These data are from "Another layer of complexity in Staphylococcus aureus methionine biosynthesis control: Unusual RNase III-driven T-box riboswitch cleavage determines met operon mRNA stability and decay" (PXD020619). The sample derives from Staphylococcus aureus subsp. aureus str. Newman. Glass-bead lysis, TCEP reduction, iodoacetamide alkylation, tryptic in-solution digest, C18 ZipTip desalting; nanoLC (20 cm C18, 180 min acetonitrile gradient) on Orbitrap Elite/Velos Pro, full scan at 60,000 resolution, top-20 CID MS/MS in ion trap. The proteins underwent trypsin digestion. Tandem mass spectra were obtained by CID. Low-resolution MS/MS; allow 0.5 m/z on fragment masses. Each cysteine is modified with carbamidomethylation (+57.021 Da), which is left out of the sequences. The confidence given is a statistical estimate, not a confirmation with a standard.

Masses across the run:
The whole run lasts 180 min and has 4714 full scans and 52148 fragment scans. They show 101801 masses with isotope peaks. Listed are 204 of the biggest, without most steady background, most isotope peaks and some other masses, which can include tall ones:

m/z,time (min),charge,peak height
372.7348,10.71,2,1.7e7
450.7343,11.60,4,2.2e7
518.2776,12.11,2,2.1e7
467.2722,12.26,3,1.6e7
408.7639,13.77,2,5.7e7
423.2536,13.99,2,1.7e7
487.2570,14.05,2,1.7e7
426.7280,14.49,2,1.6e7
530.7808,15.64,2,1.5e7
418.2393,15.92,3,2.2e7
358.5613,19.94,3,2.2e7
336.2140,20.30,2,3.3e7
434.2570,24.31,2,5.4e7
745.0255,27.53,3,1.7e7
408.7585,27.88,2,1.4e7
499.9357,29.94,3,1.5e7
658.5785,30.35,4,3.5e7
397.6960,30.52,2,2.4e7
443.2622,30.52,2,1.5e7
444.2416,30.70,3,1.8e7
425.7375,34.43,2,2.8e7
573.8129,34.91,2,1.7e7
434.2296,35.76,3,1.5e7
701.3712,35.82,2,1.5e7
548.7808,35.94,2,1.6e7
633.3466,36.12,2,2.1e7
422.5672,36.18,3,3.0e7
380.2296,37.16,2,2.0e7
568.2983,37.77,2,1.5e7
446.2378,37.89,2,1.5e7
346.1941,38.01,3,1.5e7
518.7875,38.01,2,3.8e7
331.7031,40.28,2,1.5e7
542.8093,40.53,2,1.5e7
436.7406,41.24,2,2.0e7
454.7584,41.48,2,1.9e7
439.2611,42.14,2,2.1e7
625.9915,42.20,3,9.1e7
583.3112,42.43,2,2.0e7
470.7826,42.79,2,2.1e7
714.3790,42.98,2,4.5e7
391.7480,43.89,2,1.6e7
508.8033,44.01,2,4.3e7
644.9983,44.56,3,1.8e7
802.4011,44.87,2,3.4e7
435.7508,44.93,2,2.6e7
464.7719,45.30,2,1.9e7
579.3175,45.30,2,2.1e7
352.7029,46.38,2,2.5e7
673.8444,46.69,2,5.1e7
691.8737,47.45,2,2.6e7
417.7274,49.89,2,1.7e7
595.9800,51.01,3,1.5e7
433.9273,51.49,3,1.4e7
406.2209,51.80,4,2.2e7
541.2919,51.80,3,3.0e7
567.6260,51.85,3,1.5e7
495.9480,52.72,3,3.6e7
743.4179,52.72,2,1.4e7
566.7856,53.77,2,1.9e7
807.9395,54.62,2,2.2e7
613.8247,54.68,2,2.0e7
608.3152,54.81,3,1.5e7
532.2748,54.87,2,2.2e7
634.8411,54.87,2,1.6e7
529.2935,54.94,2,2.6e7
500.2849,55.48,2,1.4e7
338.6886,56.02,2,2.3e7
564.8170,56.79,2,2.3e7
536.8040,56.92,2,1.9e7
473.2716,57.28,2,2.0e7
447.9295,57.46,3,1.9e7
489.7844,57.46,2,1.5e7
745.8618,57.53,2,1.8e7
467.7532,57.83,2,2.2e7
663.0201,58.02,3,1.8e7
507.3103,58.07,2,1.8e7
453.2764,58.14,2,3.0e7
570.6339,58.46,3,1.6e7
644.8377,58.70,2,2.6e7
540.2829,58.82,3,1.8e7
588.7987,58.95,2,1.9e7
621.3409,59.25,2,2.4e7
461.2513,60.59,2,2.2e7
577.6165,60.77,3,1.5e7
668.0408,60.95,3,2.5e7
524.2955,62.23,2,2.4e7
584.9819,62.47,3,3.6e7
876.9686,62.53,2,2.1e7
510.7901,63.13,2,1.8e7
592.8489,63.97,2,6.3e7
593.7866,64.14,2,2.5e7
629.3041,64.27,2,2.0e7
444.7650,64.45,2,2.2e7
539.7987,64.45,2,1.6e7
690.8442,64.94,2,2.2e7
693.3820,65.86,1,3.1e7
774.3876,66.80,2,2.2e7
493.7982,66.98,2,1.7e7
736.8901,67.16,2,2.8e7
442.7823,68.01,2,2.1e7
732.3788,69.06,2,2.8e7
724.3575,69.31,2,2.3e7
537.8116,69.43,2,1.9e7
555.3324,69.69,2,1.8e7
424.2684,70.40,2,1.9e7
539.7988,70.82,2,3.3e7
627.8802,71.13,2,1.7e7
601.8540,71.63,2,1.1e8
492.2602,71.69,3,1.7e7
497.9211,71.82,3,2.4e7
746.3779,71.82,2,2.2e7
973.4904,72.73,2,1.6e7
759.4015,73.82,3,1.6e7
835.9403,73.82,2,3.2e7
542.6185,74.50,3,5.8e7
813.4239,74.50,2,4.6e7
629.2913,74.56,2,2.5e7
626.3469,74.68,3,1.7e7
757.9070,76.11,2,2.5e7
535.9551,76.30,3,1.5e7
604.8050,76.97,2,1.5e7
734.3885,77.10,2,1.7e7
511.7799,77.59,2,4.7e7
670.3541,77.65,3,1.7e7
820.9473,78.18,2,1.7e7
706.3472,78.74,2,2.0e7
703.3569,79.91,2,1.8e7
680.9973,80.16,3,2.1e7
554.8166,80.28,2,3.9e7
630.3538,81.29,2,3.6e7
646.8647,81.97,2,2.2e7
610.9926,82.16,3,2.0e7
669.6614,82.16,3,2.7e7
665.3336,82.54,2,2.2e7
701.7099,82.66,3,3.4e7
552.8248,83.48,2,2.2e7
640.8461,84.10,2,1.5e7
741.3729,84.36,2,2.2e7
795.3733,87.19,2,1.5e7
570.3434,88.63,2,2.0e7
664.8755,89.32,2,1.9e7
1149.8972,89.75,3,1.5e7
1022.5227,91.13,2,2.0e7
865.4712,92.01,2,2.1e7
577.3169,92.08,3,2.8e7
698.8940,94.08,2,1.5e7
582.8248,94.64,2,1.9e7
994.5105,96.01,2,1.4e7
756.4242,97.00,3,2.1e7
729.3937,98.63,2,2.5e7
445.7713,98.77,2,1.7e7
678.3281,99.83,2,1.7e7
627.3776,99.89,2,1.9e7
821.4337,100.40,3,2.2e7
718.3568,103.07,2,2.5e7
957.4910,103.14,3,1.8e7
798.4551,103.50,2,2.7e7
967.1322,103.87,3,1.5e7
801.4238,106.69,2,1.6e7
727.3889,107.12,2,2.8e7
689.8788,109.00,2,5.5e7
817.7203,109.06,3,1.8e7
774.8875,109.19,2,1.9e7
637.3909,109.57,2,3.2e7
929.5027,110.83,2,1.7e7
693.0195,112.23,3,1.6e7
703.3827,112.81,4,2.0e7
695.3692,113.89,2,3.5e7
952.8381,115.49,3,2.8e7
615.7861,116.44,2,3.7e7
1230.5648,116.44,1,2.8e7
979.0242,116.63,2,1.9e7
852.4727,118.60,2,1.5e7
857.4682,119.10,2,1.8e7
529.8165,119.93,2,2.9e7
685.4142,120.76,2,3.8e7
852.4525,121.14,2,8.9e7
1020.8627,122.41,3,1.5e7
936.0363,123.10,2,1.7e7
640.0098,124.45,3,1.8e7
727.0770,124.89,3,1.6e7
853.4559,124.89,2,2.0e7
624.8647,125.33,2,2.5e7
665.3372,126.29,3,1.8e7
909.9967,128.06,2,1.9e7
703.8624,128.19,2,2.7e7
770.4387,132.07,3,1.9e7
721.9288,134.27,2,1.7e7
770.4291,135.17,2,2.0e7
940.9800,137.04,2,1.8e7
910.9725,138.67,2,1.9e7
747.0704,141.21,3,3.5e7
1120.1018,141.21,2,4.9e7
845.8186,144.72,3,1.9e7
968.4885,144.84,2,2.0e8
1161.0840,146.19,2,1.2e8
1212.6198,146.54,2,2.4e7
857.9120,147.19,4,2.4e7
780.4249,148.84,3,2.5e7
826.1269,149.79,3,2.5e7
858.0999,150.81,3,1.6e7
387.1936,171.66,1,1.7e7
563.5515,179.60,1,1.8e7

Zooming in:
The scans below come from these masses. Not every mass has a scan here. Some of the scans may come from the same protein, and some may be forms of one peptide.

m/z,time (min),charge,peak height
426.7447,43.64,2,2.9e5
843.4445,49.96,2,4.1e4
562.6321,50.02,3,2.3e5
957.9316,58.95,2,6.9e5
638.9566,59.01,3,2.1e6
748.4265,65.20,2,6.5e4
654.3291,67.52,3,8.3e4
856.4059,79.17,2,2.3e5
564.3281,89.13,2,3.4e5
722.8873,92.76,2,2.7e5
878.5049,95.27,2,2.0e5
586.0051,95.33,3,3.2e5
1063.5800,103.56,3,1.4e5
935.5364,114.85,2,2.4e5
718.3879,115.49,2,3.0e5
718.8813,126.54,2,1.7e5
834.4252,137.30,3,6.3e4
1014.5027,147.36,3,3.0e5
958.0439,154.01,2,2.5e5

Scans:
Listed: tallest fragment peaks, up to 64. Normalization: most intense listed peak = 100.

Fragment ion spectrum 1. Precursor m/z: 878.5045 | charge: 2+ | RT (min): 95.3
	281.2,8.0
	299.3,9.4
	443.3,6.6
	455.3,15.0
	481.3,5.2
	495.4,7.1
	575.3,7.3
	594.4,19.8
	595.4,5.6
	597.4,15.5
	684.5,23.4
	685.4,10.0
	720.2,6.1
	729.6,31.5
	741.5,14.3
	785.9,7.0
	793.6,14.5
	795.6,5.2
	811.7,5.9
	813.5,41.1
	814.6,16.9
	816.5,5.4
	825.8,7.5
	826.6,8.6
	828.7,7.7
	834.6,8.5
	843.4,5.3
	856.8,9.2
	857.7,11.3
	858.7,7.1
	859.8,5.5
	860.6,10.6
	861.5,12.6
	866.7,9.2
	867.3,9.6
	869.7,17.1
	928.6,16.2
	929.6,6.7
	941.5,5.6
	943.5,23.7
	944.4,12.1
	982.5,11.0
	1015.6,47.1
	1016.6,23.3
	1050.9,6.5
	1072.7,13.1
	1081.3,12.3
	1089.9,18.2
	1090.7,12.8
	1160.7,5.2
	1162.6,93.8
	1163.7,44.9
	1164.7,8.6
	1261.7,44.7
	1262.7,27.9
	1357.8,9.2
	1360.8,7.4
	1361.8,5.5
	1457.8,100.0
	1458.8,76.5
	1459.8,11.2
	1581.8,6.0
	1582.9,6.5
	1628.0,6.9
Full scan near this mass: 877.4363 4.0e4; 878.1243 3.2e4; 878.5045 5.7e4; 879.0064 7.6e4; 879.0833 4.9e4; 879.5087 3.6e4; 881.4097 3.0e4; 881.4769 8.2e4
Best candidate: KGIPVVFSDESPIVIR
Assignment confidence: firm, 99%
Ion assignments: 281.2 [b3-H2O]; 299.3 [b3]; 495.4 [b5]; 594.4 [b6]; 595.4 [b6 isotope]; 597.4 [y5]; 684.5 [y6]; 685.4 [y6 isotope]; 729.6 [y13 2+]; 741.5 [b7]; 785.9 [y14 2+]; 795.6 [y7-H2O]; 813.5 [y7]; 814.6 [y7 isotope]; 828.7 [b8]; 869.7 [prec-H2O 2+]; 928.6 [y8]; 929.6 [y8 isotope]; 943.5 [b9]; 944.4 [b9 isotope]; 1015.6 [y9]; 1016.6 [y9 isotope]; 1072.7 [b10]; 1162.6 [y10]; 1163.7 [y10 isotope]; 1261.7 [y11]; 1262.7 [y11 isotope]; 1360.8 [y12]; 1361.8 [y12 isotope]; 1457.8 [y13]; 1458.8 [y13 isotope]; 1581.8 [b15]; 1582.9 [b15 isotope]; 1628.0 [y15]

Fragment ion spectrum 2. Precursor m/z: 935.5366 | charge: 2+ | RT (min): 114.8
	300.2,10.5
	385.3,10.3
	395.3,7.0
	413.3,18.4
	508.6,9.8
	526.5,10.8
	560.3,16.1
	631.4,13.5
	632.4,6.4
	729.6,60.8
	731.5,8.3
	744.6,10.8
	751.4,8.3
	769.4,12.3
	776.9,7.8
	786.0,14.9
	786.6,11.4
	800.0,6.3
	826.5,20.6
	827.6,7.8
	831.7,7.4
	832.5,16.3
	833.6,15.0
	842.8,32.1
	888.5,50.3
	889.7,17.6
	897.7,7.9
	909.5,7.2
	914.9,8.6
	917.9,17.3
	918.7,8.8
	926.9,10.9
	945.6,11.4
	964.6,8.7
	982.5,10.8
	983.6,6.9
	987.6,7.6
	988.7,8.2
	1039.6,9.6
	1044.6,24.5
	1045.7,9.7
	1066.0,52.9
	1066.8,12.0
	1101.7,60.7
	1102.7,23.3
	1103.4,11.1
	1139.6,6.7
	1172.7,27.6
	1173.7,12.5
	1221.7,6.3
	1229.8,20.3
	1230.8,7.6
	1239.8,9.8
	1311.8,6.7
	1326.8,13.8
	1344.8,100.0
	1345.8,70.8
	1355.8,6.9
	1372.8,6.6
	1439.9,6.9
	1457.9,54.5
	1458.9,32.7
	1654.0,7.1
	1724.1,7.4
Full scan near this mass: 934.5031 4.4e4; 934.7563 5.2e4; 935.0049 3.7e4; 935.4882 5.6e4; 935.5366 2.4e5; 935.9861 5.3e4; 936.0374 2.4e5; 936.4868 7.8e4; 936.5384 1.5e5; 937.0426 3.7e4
Best candidate: SVLIIN(+0.98)GAGGVGSIATQIAK
Assignment confidence: firm, 98%
Ion assignments: 300.2 [b3]; 385.3 [a4]; 395.3 [b4-H2O]; 413.3 [b4]; 526.5 [b5]; 560.3 [y5]; 631.4 [y6]; 632.4 [y6 isotope]; 729.6 [y16 2+]; 744.6 [y7]; 751.4 [b8-H2O]; 769.4 [b8]; 776.9 [y17-H2O 2+]; 786.0 [y17 2+]; 826.5 [b9]; 827.6 [b9 isotope]; 831.7 [y8]; 842.8 [y18 2+]; 888.5 [y9]; 889.7 [y9 isotope]; 926.9 [prec-H2O 2+]; 964.6 [b11-H2O]; 982.5 [b11]; 983.6 [b11 isotope]; 987.6 [y10]; 1039.6 [b12]; 1044.6 [y11]; 1045.7 [y11 isotope]; 1101.7 [y12]; 1102.7 [y12 isotope]; 1172.7 [y13]; 1173.7 [y13 isotope]; 1221.7 [b14-H2O]; 1229.8 [y14]; 1230.8 [y14 isotope]; 1239.8 [b14]; 1344.8 [y15]; 1345.8 [y15 isotope]; 1439.9 [y16-H2O]; 1457.9 [y16]; 1458.9 [y16 isotope]; 1724.1 [b19]

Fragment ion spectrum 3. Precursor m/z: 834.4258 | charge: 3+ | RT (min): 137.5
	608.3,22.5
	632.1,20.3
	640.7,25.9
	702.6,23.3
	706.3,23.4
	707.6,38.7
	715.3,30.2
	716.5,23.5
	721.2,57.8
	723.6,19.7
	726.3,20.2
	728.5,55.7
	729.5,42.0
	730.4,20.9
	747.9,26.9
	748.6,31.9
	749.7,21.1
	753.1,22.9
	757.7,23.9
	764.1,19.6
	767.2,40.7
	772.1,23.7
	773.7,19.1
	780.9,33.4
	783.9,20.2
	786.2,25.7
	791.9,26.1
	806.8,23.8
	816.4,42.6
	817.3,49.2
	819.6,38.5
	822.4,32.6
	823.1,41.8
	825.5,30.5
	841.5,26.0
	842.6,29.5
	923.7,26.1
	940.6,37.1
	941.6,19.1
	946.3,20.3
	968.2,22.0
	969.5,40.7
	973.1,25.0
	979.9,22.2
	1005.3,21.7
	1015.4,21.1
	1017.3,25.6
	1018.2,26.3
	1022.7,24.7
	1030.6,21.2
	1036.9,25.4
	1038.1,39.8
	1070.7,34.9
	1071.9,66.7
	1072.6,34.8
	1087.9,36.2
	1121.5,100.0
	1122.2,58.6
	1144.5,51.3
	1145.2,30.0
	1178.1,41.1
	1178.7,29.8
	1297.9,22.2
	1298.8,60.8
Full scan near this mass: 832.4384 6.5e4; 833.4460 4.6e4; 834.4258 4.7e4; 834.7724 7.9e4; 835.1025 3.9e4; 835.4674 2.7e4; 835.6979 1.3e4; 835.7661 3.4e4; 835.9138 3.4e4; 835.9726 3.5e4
Best candidate: SSHLLILVDENPLTFDVDMNTK
Assignment confidence: good, 90%
Ion assignments: 608.3 [y5]; 707.6 [y6]; 767.2 [b14 2+]; 822.4 [y7]; 969.5 [y8]; 1005.3 [b18 2+]; 1070.7 [y9 or b19 2+]; 1178.1 [b21 2+]

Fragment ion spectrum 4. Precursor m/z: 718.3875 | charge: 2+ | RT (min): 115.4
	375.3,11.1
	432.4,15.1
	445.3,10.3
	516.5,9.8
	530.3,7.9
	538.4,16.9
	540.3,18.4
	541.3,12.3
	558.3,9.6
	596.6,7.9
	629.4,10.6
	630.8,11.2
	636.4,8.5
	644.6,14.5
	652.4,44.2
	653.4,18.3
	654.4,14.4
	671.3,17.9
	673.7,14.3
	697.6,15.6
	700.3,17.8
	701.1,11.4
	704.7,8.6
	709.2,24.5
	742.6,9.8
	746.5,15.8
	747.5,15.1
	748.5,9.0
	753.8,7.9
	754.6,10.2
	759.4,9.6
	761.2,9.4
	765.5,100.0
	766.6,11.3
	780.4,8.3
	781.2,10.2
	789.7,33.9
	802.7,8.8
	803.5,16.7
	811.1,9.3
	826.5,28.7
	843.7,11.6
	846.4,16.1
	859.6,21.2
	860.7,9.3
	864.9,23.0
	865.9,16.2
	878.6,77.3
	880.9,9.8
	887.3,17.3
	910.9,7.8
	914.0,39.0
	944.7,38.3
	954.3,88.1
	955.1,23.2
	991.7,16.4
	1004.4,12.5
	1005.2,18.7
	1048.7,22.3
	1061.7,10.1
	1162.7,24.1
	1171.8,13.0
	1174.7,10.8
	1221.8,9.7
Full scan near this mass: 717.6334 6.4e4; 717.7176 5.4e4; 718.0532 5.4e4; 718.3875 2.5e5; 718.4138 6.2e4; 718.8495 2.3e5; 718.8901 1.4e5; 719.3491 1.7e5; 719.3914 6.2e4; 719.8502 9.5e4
Best candidate: SWNGLIINYLSR
Assignment confidence: firm, 99%
Ion assignments: 375.3 [y3]; 445.3 [b4]; 530.3 [a5]; 538.4 [y4]; 540.3 [b5-H2O]; 558.3 [b5]; 652.4 [y5]; 765.5 [y6]; 766.6 [y6 isotope]; 878.6 [y7]; 991.7 [y8]; 1048.7 [y9]; 1061.7 [b9]; 1162.7 [y10]; 1174.7 [b10]

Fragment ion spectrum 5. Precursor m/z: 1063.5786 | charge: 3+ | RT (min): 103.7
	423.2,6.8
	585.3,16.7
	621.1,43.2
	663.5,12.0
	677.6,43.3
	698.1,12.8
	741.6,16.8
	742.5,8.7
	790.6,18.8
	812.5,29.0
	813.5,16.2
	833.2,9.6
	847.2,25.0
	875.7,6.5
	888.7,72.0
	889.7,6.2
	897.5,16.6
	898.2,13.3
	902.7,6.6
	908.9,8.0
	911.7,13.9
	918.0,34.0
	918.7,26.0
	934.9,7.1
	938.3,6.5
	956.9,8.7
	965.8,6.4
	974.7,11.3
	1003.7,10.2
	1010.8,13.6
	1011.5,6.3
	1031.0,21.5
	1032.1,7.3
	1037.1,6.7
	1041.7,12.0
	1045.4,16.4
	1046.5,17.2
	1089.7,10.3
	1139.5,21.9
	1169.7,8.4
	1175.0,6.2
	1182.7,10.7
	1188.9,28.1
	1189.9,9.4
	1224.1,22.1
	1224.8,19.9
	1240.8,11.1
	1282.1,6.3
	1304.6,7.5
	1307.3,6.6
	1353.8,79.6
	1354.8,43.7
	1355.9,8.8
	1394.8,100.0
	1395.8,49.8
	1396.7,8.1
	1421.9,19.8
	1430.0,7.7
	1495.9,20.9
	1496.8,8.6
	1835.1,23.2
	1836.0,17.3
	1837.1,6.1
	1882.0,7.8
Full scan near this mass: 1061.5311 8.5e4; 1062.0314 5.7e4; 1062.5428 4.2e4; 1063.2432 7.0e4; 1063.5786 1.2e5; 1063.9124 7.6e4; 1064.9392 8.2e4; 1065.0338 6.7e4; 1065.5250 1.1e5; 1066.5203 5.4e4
Best candidate: not identified

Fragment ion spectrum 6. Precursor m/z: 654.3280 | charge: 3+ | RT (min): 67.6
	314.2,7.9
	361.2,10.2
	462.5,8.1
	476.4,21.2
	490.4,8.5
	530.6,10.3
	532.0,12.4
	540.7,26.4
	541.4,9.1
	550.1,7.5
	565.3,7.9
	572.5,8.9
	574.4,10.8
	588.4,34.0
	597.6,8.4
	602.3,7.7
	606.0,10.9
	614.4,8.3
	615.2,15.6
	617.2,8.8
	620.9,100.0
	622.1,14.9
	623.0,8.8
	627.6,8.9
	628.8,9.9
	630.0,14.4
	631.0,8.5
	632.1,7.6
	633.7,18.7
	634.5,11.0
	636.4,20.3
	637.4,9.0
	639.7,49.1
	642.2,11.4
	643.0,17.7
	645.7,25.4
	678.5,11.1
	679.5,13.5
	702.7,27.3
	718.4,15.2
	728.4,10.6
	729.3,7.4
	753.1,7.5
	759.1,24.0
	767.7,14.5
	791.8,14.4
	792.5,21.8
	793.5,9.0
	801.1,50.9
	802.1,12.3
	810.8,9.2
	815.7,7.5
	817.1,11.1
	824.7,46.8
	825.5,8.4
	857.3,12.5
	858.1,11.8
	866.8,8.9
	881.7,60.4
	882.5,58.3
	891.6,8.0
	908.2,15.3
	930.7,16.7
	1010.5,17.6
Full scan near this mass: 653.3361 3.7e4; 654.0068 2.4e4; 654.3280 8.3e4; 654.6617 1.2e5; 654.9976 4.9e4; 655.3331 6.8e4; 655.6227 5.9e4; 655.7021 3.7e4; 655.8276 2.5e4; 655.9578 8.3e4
Best candidate: TPDMIKQHEYLEDITK
Assignment confidence: firm, 99%
Ion assignments: 314.2 [b3]; 361.2 [y3]; 476.4 [y4 or b8 2+]; 550.1 [y13 3+]; 565.3 [y9-H2O 2+]; 574.4 [y9 2+]; 588.4 [y14 3+ or y5-NH3]; 620.9 [y15 3+]; 702.7 [y11 2+]; 718.4 [y6]; 759.1 [y12 2+]; 801.1 [b13 2+]; 815.7 [y13-H2O 2+]; 824.7 [y13 2+]; 881.7 [y7]; 908.2 [b15 2+]; 930.7 [y15 2+]; 1010.5 [y8]

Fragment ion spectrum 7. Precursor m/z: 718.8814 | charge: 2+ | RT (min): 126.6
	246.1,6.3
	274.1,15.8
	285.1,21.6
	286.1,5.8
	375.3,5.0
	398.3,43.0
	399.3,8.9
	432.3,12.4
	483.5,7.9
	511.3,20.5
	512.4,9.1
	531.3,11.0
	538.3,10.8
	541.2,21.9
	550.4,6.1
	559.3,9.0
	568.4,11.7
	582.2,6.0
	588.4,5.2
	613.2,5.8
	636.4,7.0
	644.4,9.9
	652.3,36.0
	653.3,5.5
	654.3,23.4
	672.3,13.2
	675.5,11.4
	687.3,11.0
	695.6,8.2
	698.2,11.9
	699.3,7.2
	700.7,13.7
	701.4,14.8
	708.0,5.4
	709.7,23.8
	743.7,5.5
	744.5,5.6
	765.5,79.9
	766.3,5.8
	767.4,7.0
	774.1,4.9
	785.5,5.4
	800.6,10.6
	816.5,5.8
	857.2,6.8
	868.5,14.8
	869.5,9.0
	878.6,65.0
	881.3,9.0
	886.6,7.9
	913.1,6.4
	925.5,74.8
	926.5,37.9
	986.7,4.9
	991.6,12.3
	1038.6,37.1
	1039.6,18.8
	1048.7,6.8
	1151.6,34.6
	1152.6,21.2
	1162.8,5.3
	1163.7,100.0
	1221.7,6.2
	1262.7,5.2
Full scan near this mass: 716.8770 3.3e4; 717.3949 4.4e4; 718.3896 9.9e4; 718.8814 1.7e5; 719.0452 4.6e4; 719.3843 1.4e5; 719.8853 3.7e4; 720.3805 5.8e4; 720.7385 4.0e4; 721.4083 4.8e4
Against scan 4, this peptide measures about 0.99 Da heavier. Shared peaks include scan 4's y3, y4, y5, y6, y7, y8 and y9.
Best candidate: SWN(+0.98)GLIINYLSR
Assignment confidence: firm, 99%
Ion assignments: 246.1 [a2]; 274.1 [b2]; 375.3 [y3]; 531.3 [a5]; 538.3 [y4]; 541.2 [b5-H2O]; 559.3 [b5]; 652.3 [y5]; 653.3 [y5 isotope]; 654.3 [b6-H2O]; 672.3 [b6]; 675.5 [y11 2+]; 709.7 [prec-H2O 2+]; 765.5 [y6]; 766.3 [y6 isotope]; 767.4 [b7-H2O]; 785.5 [b7]; 878.6 [y7]; 991.6 [y8]; 1048.7 [y9]; 1163.7 [y10]; 1262.7 [b11]

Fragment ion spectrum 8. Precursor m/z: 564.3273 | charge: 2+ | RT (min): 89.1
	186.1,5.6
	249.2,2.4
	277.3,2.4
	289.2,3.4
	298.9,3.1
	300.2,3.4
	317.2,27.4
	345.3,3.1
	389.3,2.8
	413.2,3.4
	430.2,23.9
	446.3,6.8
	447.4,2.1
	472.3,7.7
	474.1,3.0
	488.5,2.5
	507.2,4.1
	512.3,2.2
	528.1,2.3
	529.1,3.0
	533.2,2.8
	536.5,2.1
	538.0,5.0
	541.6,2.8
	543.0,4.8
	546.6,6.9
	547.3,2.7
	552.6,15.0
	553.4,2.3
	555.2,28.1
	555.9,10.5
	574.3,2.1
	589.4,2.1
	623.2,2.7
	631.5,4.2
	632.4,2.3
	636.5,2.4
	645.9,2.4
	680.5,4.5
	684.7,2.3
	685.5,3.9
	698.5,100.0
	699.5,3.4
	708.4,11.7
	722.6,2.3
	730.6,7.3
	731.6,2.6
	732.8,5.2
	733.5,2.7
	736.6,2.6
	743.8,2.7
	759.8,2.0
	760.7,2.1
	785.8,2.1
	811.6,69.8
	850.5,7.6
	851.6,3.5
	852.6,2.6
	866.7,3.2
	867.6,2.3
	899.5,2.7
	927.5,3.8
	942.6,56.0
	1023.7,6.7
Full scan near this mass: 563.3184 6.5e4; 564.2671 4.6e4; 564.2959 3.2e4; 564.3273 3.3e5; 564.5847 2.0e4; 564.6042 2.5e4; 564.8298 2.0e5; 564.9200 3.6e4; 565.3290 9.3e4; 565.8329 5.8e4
Best candidate: NAMLPIVLEK
Assignment confidence: firm, 99%
Ion assignments: 186.1 [b2]; 289.2 [a3]; 300.2 [b3-NH3]; 317.2 [b3]; 389.3 [y3]; 413.2 [b4-NH3]; 430.2 [b4]; 488.5 [y4]; 555.2 [prec-H2O 2+]; 680.5 [y6-H2O]; 698.5 [y6]; 699.5 [y6 isotope]; 811.6 [y7]; 852.6 [b8]; 942.6 [y8]

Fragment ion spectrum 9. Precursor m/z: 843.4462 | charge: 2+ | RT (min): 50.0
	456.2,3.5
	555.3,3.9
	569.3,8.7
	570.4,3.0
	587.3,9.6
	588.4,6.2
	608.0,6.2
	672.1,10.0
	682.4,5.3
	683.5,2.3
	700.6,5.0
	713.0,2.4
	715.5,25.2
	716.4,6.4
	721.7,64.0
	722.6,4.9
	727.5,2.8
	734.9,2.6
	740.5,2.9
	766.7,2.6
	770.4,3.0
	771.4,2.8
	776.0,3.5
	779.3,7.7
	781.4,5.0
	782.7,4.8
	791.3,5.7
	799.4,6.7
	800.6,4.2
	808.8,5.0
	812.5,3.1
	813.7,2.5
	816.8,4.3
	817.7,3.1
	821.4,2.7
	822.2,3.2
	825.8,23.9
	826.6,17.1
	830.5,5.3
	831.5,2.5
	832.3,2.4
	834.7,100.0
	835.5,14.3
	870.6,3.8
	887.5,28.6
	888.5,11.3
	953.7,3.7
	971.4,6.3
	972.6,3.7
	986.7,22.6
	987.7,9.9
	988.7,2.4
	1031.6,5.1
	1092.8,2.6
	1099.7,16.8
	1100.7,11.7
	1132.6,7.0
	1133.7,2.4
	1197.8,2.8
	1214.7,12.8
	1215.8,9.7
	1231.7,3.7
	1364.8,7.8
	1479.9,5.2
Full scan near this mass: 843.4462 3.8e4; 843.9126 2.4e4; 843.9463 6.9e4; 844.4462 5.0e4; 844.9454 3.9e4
Best candidate: EDVKDIVGDKNAINR
Assignment confidence: firm, 99%
Ion assignments: 456.2 [y4-NH3]; 569.3 [b5-H2O]; 587.3 [b5 or y5]; 672.1 [y12 2+]; 682.4 [b6-H2O]; 683.5 [b6-H2O isotope]; 715.5 [y6]; 716.4 [y6 isotope]; 721.7 [y13 2+]; 781.4 [b7-H2O]; 799.4 [b7]; 800.6 [b7 isotope]; 812.5 [y7-H2O]; 830.5 [y7]; 831.5 [y7 isotope]; 834.7 [prec-H2O 2+]; 887.5 [y8]; 888.5 [y8 isotope]; 971.4 [b9]; 972.6 [b9 isotope]; 986.7 [y9]; 987.7 [y9 isotope]; 1099.7 [y10]; 1100.7 [y10 isotope]; 1214.7 [y11]; 1215.8 [y11 isotope]

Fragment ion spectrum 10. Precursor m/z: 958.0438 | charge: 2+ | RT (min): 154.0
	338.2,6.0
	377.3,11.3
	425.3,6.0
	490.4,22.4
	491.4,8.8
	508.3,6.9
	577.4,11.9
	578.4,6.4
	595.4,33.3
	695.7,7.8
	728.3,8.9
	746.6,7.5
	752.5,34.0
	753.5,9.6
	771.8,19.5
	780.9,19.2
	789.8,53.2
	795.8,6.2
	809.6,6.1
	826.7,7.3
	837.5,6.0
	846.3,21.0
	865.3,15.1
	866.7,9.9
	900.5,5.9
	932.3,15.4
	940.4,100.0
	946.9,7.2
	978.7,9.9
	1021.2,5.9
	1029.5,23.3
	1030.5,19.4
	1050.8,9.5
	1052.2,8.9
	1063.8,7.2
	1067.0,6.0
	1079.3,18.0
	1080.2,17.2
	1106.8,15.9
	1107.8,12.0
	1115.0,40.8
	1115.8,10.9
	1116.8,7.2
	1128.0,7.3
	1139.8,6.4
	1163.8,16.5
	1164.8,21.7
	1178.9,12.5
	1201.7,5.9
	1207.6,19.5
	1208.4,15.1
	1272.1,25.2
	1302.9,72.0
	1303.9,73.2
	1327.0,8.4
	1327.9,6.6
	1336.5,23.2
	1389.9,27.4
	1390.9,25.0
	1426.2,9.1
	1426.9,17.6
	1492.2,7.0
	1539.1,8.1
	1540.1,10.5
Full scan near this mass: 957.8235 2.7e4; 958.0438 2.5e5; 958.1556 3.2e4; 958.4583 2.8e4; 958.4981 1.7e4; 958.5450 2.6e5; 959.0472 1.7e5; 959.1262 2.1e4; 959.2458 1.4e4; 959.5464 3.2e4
Best candidate: (-17.03)-QIISTSPVQIIYVLTEK
Assignment confidence: firm, 99%
Ion assignments: 338.2 [b3]; 377.3 [y3]; 425.3 [b4]; 490.4 [y4]; 491.4 [y4 isotope]; 508.3 [b5-H2O]; 595.4 [b6-H2O]; 695.7 [y12 2+]; 752.5 [y6]; 753.5 [y6 isotope]; 789.8 [y14 2+]; 809.6 [b8]; 846.3 [y15 2+]; 978.7 [y8]; 1050.8 [b10]; 1106.8 [y9]; 1107.8 [y9 isotope]; 1163.8 [b11]; 1302.9 [y11]; 1303.9 [y11 isotope]; 1389.9 [y12]; 1390.9 [y12 isotope]; 1539.1 [b14]

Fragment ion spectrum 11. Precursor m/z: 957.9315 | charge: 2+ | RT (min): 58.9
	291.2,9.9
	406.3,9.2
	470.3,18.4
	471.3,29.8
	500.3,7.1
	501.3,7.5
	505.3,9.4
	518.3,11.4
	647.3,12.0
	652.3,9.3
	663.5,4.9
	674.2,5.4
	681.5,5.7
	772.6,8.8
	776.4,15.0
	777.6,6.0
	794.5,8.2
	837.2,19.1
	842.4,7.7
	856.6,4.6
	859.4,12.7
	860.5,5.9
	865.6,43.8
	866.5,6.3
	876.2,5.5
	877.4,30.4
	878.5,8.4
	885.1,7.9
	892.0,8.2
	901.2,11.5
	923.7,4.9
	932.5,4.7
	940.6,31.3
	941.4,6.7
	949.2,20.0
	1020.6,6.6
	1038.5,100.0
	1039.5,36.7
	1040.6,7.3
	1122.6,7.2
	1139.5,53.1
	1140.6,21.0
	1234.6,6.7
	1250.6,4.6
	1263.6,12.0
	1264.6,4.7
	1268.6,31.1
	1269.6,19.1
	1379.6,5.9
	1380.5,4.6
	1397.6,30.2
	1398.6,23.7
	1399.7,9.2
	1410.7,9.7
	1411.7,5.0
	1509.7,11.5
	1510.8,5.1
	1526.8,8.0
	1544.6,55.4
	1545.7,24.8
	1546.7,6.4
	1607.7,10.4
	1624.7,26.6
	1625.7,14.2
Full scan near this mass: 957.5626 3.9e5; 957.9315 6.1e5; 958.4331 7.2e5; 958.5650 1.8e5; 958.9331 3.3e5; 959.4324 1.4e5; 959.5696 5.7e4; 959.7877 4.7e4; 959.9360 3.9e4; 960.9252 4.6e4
Best candidate: NAGKFEETPCEFVDGSK
Assignment confidence: firm, 99%
Ion assignments: 291.2 [y3]; 406.3 [y4]; 471.3 [y8 2+]; 500.3 [b5-H2O]; 501.3 [b5-NH3]; 505.3 [y5]; 518.3 [b5]; 647.3 [b6]; 652.3 [y6]; 776.4 [b7]; 777.6 [b7 isotope]; 837.2 [y14 2+]; 859.4 [b8-H2O]; 865.6 [y15 2+]; 877.4 [b8]; 878.5 [b8 isotope]; 885.1 [b16 2+]; 892.0 [y16-H2O 2+]; 901.2 [y16 2+]; 949.2 [prec-H2O 2+]; 1020.6 [y9-H2O]; 1038.5 [y9]; 1039.5 [y9 isotope]; 1122.6 [y10-NH3]; 1139.5 [y10]; 1140.6 [y10 isotope]; 1250.6 [y11-H2O]; 1263.6 [b11]; 1264.6 [b11 isotope]; 1268.6 [y11]; 1269.6 [y11 isotope]; 1379.6 [y12-H2O]; 1397.6 [y12]; 1398.6 [y12 isotope]; 1410.7 [b12]; 1411.7 [b12 isotope]; 1509.7 [b13]; 1510.8 [b13 isotope]; 1526.8 [y13-H2O]; 1544.6 [y13]; 1545.7 [y13 isotope]; 1607.7 [b14-NH3]; 1624.7 [b14]; 1625.7 [b14 isotope]

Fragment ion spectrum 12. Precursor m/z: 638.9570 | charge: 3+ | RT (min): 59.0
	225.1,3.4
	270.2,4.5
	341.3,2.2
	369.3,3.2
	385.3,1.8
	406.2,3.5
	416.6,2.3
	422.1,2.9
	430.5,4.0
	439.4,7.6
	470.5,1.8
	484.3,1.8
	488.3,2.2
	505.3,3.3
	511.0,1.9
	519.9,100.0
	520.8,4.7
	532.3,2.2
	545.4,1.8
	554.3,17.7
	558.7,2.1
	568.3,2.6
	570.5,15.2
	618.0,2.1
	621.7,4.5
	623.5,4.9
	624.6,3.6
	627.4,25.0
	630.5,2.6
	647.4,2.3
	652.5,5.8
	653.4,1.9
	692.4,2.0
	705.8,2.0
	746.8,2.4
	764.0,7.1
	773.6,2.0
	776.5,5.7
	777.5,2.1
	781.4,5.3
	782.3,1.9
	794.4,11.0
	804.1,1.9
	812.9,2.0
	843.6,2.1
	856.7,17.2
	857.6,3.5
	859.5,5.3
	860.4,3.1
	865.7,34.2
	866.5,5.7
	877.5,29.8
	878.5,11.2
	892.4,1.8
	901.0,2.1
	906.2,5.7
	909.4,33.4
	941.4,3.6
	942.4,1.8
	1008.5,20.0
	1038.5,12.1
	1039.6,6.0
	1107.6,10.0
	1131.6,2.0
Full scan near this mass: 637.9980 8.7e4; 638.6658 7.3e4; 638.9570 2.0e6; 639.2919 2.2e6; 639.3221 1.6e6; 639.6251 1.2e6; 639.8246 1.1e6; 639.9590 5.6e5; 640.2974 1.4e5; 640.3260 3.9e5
Same neutral mass as scan 11, at another charge and at about the same time. Recurring here: scan 11's b7, b8, y4, y5, y6, y9, y15 2+ and y16 2+.
Best candidate: NAGKFEETPCEFVDGSK
Assignment confidence: firm, 99%
Ion assignments: 225.1 [b3-H2O]; 406.2 [y4]; 439.4 [b8 2+]; 505.3 [y5]; 519.9 [y9 2+]; 570.5 [y10 2+]; 647.4 [b6]; 652.5 [y6]; 653.4 [y6 isotope]; 776.5 [b7]; 777.5 [b7 isotope]; 781.4 [y7]; 782.3 [y7 isotope]; 856.7 [y15-H2O 2+]; 859.5 [b8-H2O]; 865.7 [y15 2+]; 877.5 [b8]; 878.5 [b8 isotope]; 901.0 [y16 2+]; 941.4 [y8]; 942.4 [y8 isotope]; 1038.5 [y9]; 1039.6 [y9 isotope]

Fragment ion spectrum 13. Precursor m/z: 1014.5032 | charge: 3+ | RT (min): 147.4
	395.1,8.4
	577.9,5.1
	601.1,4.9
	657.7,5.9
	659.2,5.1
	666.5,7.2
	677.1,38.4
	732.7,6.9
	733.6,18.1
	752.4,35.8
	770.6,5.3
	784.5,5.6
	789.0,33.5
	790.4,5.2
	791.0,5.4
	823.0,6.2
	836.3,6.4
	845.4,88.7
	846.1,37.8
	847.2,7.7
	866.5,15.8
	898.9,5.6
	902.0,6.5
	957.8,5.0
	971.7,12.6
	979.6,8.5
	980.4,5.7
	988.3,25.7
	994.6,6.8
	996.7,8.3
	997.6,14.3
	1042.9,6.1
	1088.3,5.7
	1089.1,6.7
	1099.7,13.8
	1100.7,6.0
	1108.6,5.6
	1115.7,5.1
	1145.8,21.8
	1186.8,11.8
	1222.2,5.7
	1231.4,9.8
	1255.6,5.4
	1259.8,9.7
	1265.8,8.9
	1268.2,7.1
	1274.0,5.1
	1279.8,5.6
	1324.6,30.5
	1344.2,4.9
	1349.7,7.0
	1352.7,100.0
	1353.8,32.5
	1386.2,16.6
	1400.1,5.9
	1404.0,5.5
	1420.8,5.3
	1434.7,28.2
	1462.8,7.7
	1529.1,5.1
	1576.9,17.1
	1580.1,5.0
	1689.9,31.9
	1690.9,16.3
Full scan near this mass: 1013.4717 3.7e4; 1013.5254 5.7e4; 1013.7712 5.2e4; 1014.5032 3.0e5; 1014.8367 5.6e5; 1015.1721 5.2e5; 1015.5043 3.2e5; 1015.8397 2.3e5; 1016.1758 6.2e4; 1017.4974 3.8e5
Best candidate: unidentified

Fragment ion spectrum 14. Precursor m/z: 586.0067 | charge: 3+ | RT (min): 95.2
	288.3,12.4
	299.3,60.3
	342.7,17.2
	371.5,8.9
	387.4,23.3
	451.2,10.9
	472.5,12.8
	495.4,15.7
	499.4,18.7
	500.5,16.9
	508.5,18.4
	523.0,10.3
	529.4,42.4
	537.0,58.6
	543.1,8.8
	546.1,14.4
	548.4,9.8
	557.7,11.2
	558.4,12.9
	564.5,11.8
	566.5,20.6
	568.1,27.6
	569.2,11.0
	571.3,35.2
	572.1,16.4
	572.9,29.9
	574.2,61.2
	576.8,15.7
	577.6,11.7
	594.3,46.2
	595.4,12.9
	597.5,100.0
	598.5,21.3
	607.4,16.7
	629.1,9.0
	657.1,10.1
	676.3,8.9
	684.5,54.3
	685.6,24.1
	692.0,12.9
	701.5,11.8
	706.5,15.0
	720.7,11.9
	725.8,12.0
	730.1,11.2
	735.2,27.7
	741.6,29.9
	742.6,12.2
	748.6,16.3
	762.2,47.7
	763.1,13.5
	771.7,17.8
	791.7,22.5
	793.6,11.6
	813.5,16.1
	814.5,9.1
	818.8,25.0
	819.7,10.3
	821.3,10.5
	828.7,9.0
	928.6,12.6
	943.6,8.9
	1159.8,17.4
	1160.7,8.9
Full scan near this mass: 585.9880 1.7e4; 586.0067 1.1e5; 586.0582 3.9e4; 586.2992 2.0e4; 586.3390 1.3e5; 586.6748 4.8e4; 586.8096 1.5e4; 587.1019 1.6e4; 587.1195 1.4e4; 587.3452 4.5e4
Same neutral mass as scan 1, at another charge and at about the same time. Recurring here: scan 1's b6, b7, b8, b9, y5, y6, y7 and y8.
Best candidate: KGIPVVFSDESPIVIR
Assignment confidence: firm, 99%
Ion assignments: 288.3 [y2]; 299.3 [b3]; 371.5 [b7 2+]; 387.4 [y3]; 472.5 [b9 2+]; 495.4 [b5]; 508.5 [y9 2+]; 537.0 [b10 2+]; 577.6 [b6-NH3]; 594.3 [b6]; 595.4 [b6 isotope]; 597.5 [y5]; 598.5 [y5 isotope]; 629.1 [b12 2+]; 684.5 [y6]; 735.2 [b14 2+]; 741.6 [b7]; 742.6 [b7 isotope]; 791.7 [b15 2+]; 813.5 [y7]; 828.7 [b8]; 928.6 [y8]; 943.6 [b9]; 1159.8 [b11]; 1160.7 [b11 isotope]

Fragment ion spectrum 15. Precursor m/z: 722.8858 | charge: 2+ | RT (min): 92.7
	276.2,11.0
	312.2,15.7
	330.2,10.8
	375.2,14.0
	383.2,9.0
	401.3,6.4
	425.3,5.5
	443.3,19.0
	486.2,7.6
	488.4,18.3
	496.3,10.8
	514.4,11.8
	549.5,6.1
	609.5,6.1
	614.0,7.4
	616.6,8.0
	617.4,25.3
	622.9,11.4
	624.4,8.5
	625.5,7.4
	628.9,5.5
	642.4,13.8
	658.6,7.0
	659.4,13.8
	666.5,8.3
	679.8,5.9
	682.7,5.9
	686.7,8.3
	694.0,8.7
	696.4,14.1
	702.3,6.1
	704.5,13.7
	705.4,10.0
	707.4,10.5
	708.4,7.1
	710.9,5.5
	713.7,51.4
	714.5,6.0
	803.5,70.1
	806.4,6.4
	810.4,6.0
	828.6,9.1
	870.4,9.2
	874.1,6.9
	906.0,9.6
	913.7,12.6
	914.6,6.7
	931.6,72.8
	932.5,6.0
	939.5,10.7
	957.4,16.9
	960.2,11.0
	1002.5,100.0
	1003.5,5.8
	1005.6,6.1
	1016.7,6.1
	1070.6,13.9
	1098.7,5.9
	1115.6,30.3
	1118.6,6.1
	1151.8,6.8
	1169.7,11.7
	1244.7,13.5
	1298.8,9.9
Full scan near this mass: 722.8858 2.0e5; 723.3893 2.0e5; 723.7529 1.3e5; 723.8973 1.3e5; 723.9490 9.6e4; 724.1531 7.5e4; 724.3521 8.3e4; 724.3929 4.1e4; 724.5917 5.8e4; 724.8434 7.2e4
Best candidate: LSELAQWELVEK
Assignment confidence: firm, 99%
Ion assignments: 276.2 [y2]; 312.2 [b3-H2O]; 330.2 [b3]; 375.2 [y3]; 425.3 [b4-H2O]; 443.3 [b4]; 488.4 [y4]; 496.3 [b5-H2O]; 514.4 [b5]; 549.5 [y9-H2O 2+]; 617.4 [y5]; 622.9 [y10 2+]; 624.4 [b6-H2O]; 642.4 [b6]; 666.5 [y11 2+]; 713.7 [prec-H2O 2+]; 803.5 [y6]; 810.4 [b7-H2O]; 828.6 [b7]; 931.6 [y7]; 932.5 [y7 isotope]; 939.5 [b8-H2O]; 957.4 [b8]; 1002.5 [y8]; 1003.5 [y8 isotope]; 1070.6 [b9]; 1098.7 [y9-NH3]; 1115.6 [y9]; 1151.8 [b10-H2O]; 1169.7 [b10]; 1244.7 [y10]; 1298.8 [b11]

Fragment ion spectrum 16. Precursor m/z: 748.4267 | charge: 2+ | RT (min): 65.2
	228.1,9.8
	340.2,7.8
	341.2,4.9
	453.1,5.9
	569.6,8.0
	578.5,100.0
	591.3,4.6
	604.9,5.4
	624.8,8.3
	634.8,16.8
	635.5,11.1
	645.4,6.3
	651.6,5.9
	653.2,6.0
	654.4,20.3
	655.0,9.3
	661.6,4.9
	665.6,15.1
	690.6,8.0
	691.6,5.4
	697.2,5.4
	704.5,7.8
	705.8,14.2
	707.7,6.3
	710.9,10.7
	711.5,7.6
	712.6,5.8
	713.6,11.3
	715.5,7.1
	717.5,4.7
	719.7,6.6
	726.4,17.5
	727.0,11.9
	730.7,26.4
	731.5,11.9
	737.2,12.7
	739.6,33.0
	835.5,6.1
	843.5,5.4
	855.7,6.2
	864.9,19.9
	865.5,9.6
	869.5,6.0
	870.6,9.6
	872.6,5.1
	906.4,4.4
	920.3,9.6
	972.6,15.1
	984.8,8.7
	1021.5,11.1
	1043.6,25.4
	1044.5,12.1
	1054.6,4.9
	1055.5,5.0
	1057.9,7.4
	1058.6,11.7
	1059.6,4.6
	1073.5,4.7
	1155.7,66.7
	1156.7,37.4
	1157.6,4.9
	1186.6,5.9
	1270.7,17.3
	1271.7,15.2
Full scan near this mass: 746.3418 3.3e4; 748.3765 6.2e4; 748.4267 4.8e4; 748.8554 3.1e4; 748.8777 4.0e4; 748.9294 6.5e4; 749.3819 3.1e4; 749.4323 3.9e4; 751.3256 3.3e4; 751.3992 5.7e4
Best candidate: not identified

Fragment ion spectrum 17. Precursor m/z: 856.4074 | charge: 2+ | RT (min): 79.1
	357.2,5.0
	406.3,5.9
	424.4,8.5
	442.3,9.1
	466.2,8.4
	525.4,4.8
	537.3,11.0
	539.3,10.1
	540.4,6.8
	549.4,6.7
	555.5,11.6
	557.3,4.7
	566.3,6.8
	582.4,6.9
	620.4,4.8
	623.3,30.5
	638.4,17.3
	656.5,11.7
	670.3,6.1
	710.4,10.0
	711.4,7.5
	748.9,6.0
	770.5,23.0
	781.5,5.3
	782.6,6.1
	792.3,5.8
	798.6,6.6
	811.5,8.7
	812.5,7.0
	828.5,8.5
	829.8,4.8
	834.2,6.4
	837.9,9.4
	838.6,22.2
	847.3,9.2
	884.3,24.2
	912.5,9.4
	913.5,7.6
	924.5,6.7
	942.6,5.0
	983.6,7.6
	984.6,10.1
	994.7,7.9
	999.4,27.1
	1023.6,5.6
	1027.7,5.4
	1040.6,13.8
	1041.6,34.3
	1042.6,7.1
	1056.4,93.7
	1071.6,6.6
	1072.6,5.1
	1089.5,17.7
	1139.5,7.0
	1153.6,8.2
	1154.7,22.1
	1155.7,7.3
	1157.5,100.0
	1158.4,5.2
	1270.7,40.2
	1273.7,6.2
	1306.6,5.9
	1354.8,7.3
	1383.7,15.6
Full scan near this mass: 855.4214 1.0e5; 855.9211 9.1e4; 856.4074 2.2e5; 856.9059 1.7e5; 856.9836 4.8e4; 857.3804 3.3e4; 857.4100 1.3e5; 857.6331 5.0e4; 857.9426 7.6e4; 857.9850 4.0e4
Best candidate: GASILITGDNFGCGSSR
Assignment confidence: firm, 99%
Ion assignments: 406.3 [y4]; 424.4 [b5-H2O]; 442.3 [b5]; 537.3 [b6-H2O]; 555.5 [b6]; 566.3 [y5]; 623.3 [y6]; 638.4 [b7-H2O]; 656.5 [b7]; 748.9 [y14 2+]; 770.5 [y7]; 792.3 [y15 2+]; 828.5 [b9]; 847.3 [prec-H2O 2+]; 884.3 [y8]; 924.5 [b10-H2O]; 942.6 [b10]; 999.4 [y9]; 1056.4 [y10]; 1071.6 [b11-H2O]; 1089.5 [b11]; 1139.5 [y11-H2O]; 1157.5 [y11]; 1158.4 [y11 isotope]; 1270.7 [y12]; 1306.6 [b13]; 1383.7 [y13]

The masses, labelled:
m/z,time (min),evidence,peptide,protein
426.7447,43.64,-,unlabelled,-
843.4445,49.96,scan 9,EDVKDIVGDKNAINR,HesA/MoeB(Molybdopterin biosynthesis)/ThiF family protein (A0A0H3K8V9)
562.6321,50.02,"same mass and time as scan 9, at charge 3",EDVKDIVGDKNAINR,HesA/MoeB(Molybdopterin biosynthesis)/ThiF family protein (A0A0H3K8V9)
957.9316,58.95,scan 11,NAGKFEETPCEFVDGSK,Uncharacterized protein (A0AAP2JV11)
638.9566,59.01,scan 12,NAGKFEETPCEFVDGSK,Uncharacterized protein (A0AAP2JV11)
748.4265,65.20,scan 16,unlabelled,-
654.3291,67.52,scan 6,TPDMIKQHEYLEDITK,Zinc-type alcohol dehydrogenase-like protein (A0A0H3K9W7)
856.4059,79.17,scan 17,GASILITGDNFGCGSSR,leuD
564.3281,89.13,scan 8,NAMLPIVLEK,leuD
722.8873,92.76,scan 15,LSELAQWELVEK,HTH hxlR-type domain-containing protein (A0A0H3K9R2)
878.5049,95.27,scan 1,KGIPVVFSDESPIVIR,HesA/MoeB(Molybdopterin biosynthesis)/ThiF family protein (A0A0H3K8V9)
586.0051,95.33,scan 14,KGIPVVFSDESPIVIR,HesA/MoeB(Molybdopterin biosynthesis)/ThiF family protein (A0A0H3K8V9)
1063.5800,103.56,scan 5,unlabelled,-
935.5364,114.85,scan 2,SVLIIN(+0.98)GAGGVGSIATQIAK,Zinc-type alcohol dehydrogenase-like protein (A0A0H3K9W7)
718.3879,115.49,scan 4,SWNGLIINYLSR,HTH hxlR-type domain-containing protein (A0A0H3K9R2)
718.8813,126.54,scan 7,SWN(+0.98)GLIINYLSR,HTH hxlR-type domain-containing protein (A0A0H3K9R2)
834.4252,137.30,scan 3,SSHLLILVDENPLTFDVDMNTK,Uncharacterized protein (A0AAP2JV11)
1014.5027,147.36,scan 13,unlabelled,-
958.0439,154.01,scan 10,(-17.03)-QIISTSPVQIIYVLTEK,HTH hxlR-type domain-containing protein (A0A0H3K9R2)

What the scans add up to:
- Scans 1, 9 and 14: 2 peptides of HesA/MoeB(Molybdopterin biosynthesis)/ThiF family protein (NWMN_1530, A0A0H3K8V9). These scans cover residues 185-215 of its 257 residues.
- Scans 2 and 6: 2 peptides of Zinc-type alcohol dehydrogenase-like protein (NWMN_2090, A0A0H3K9W7). These scans cover residues 151-170 and 275-290 of its 333 residues.
- Scans 3, 11 and 12: 2 peptides of Uncharacterized protein (CNH36_10560, A0AAP2JV11). These scans cover residues 13-29 and 54-75 of its 78 residues.
- Scans 4, 7, 10 and 15: 3 peptides of HTH hxlR-type domain-containing protein (NWMN_2027, A0A0H3K9R2). These scans cover residues 18-29 and 56-84 of its 112 residues.
- Scans 8 and 17: 2 peptides of 3-isopropylmalate dehydratase small subunit (leuD, A6QIQ6). These scans cover residues 70-86 and 117-126 of its 190 residues.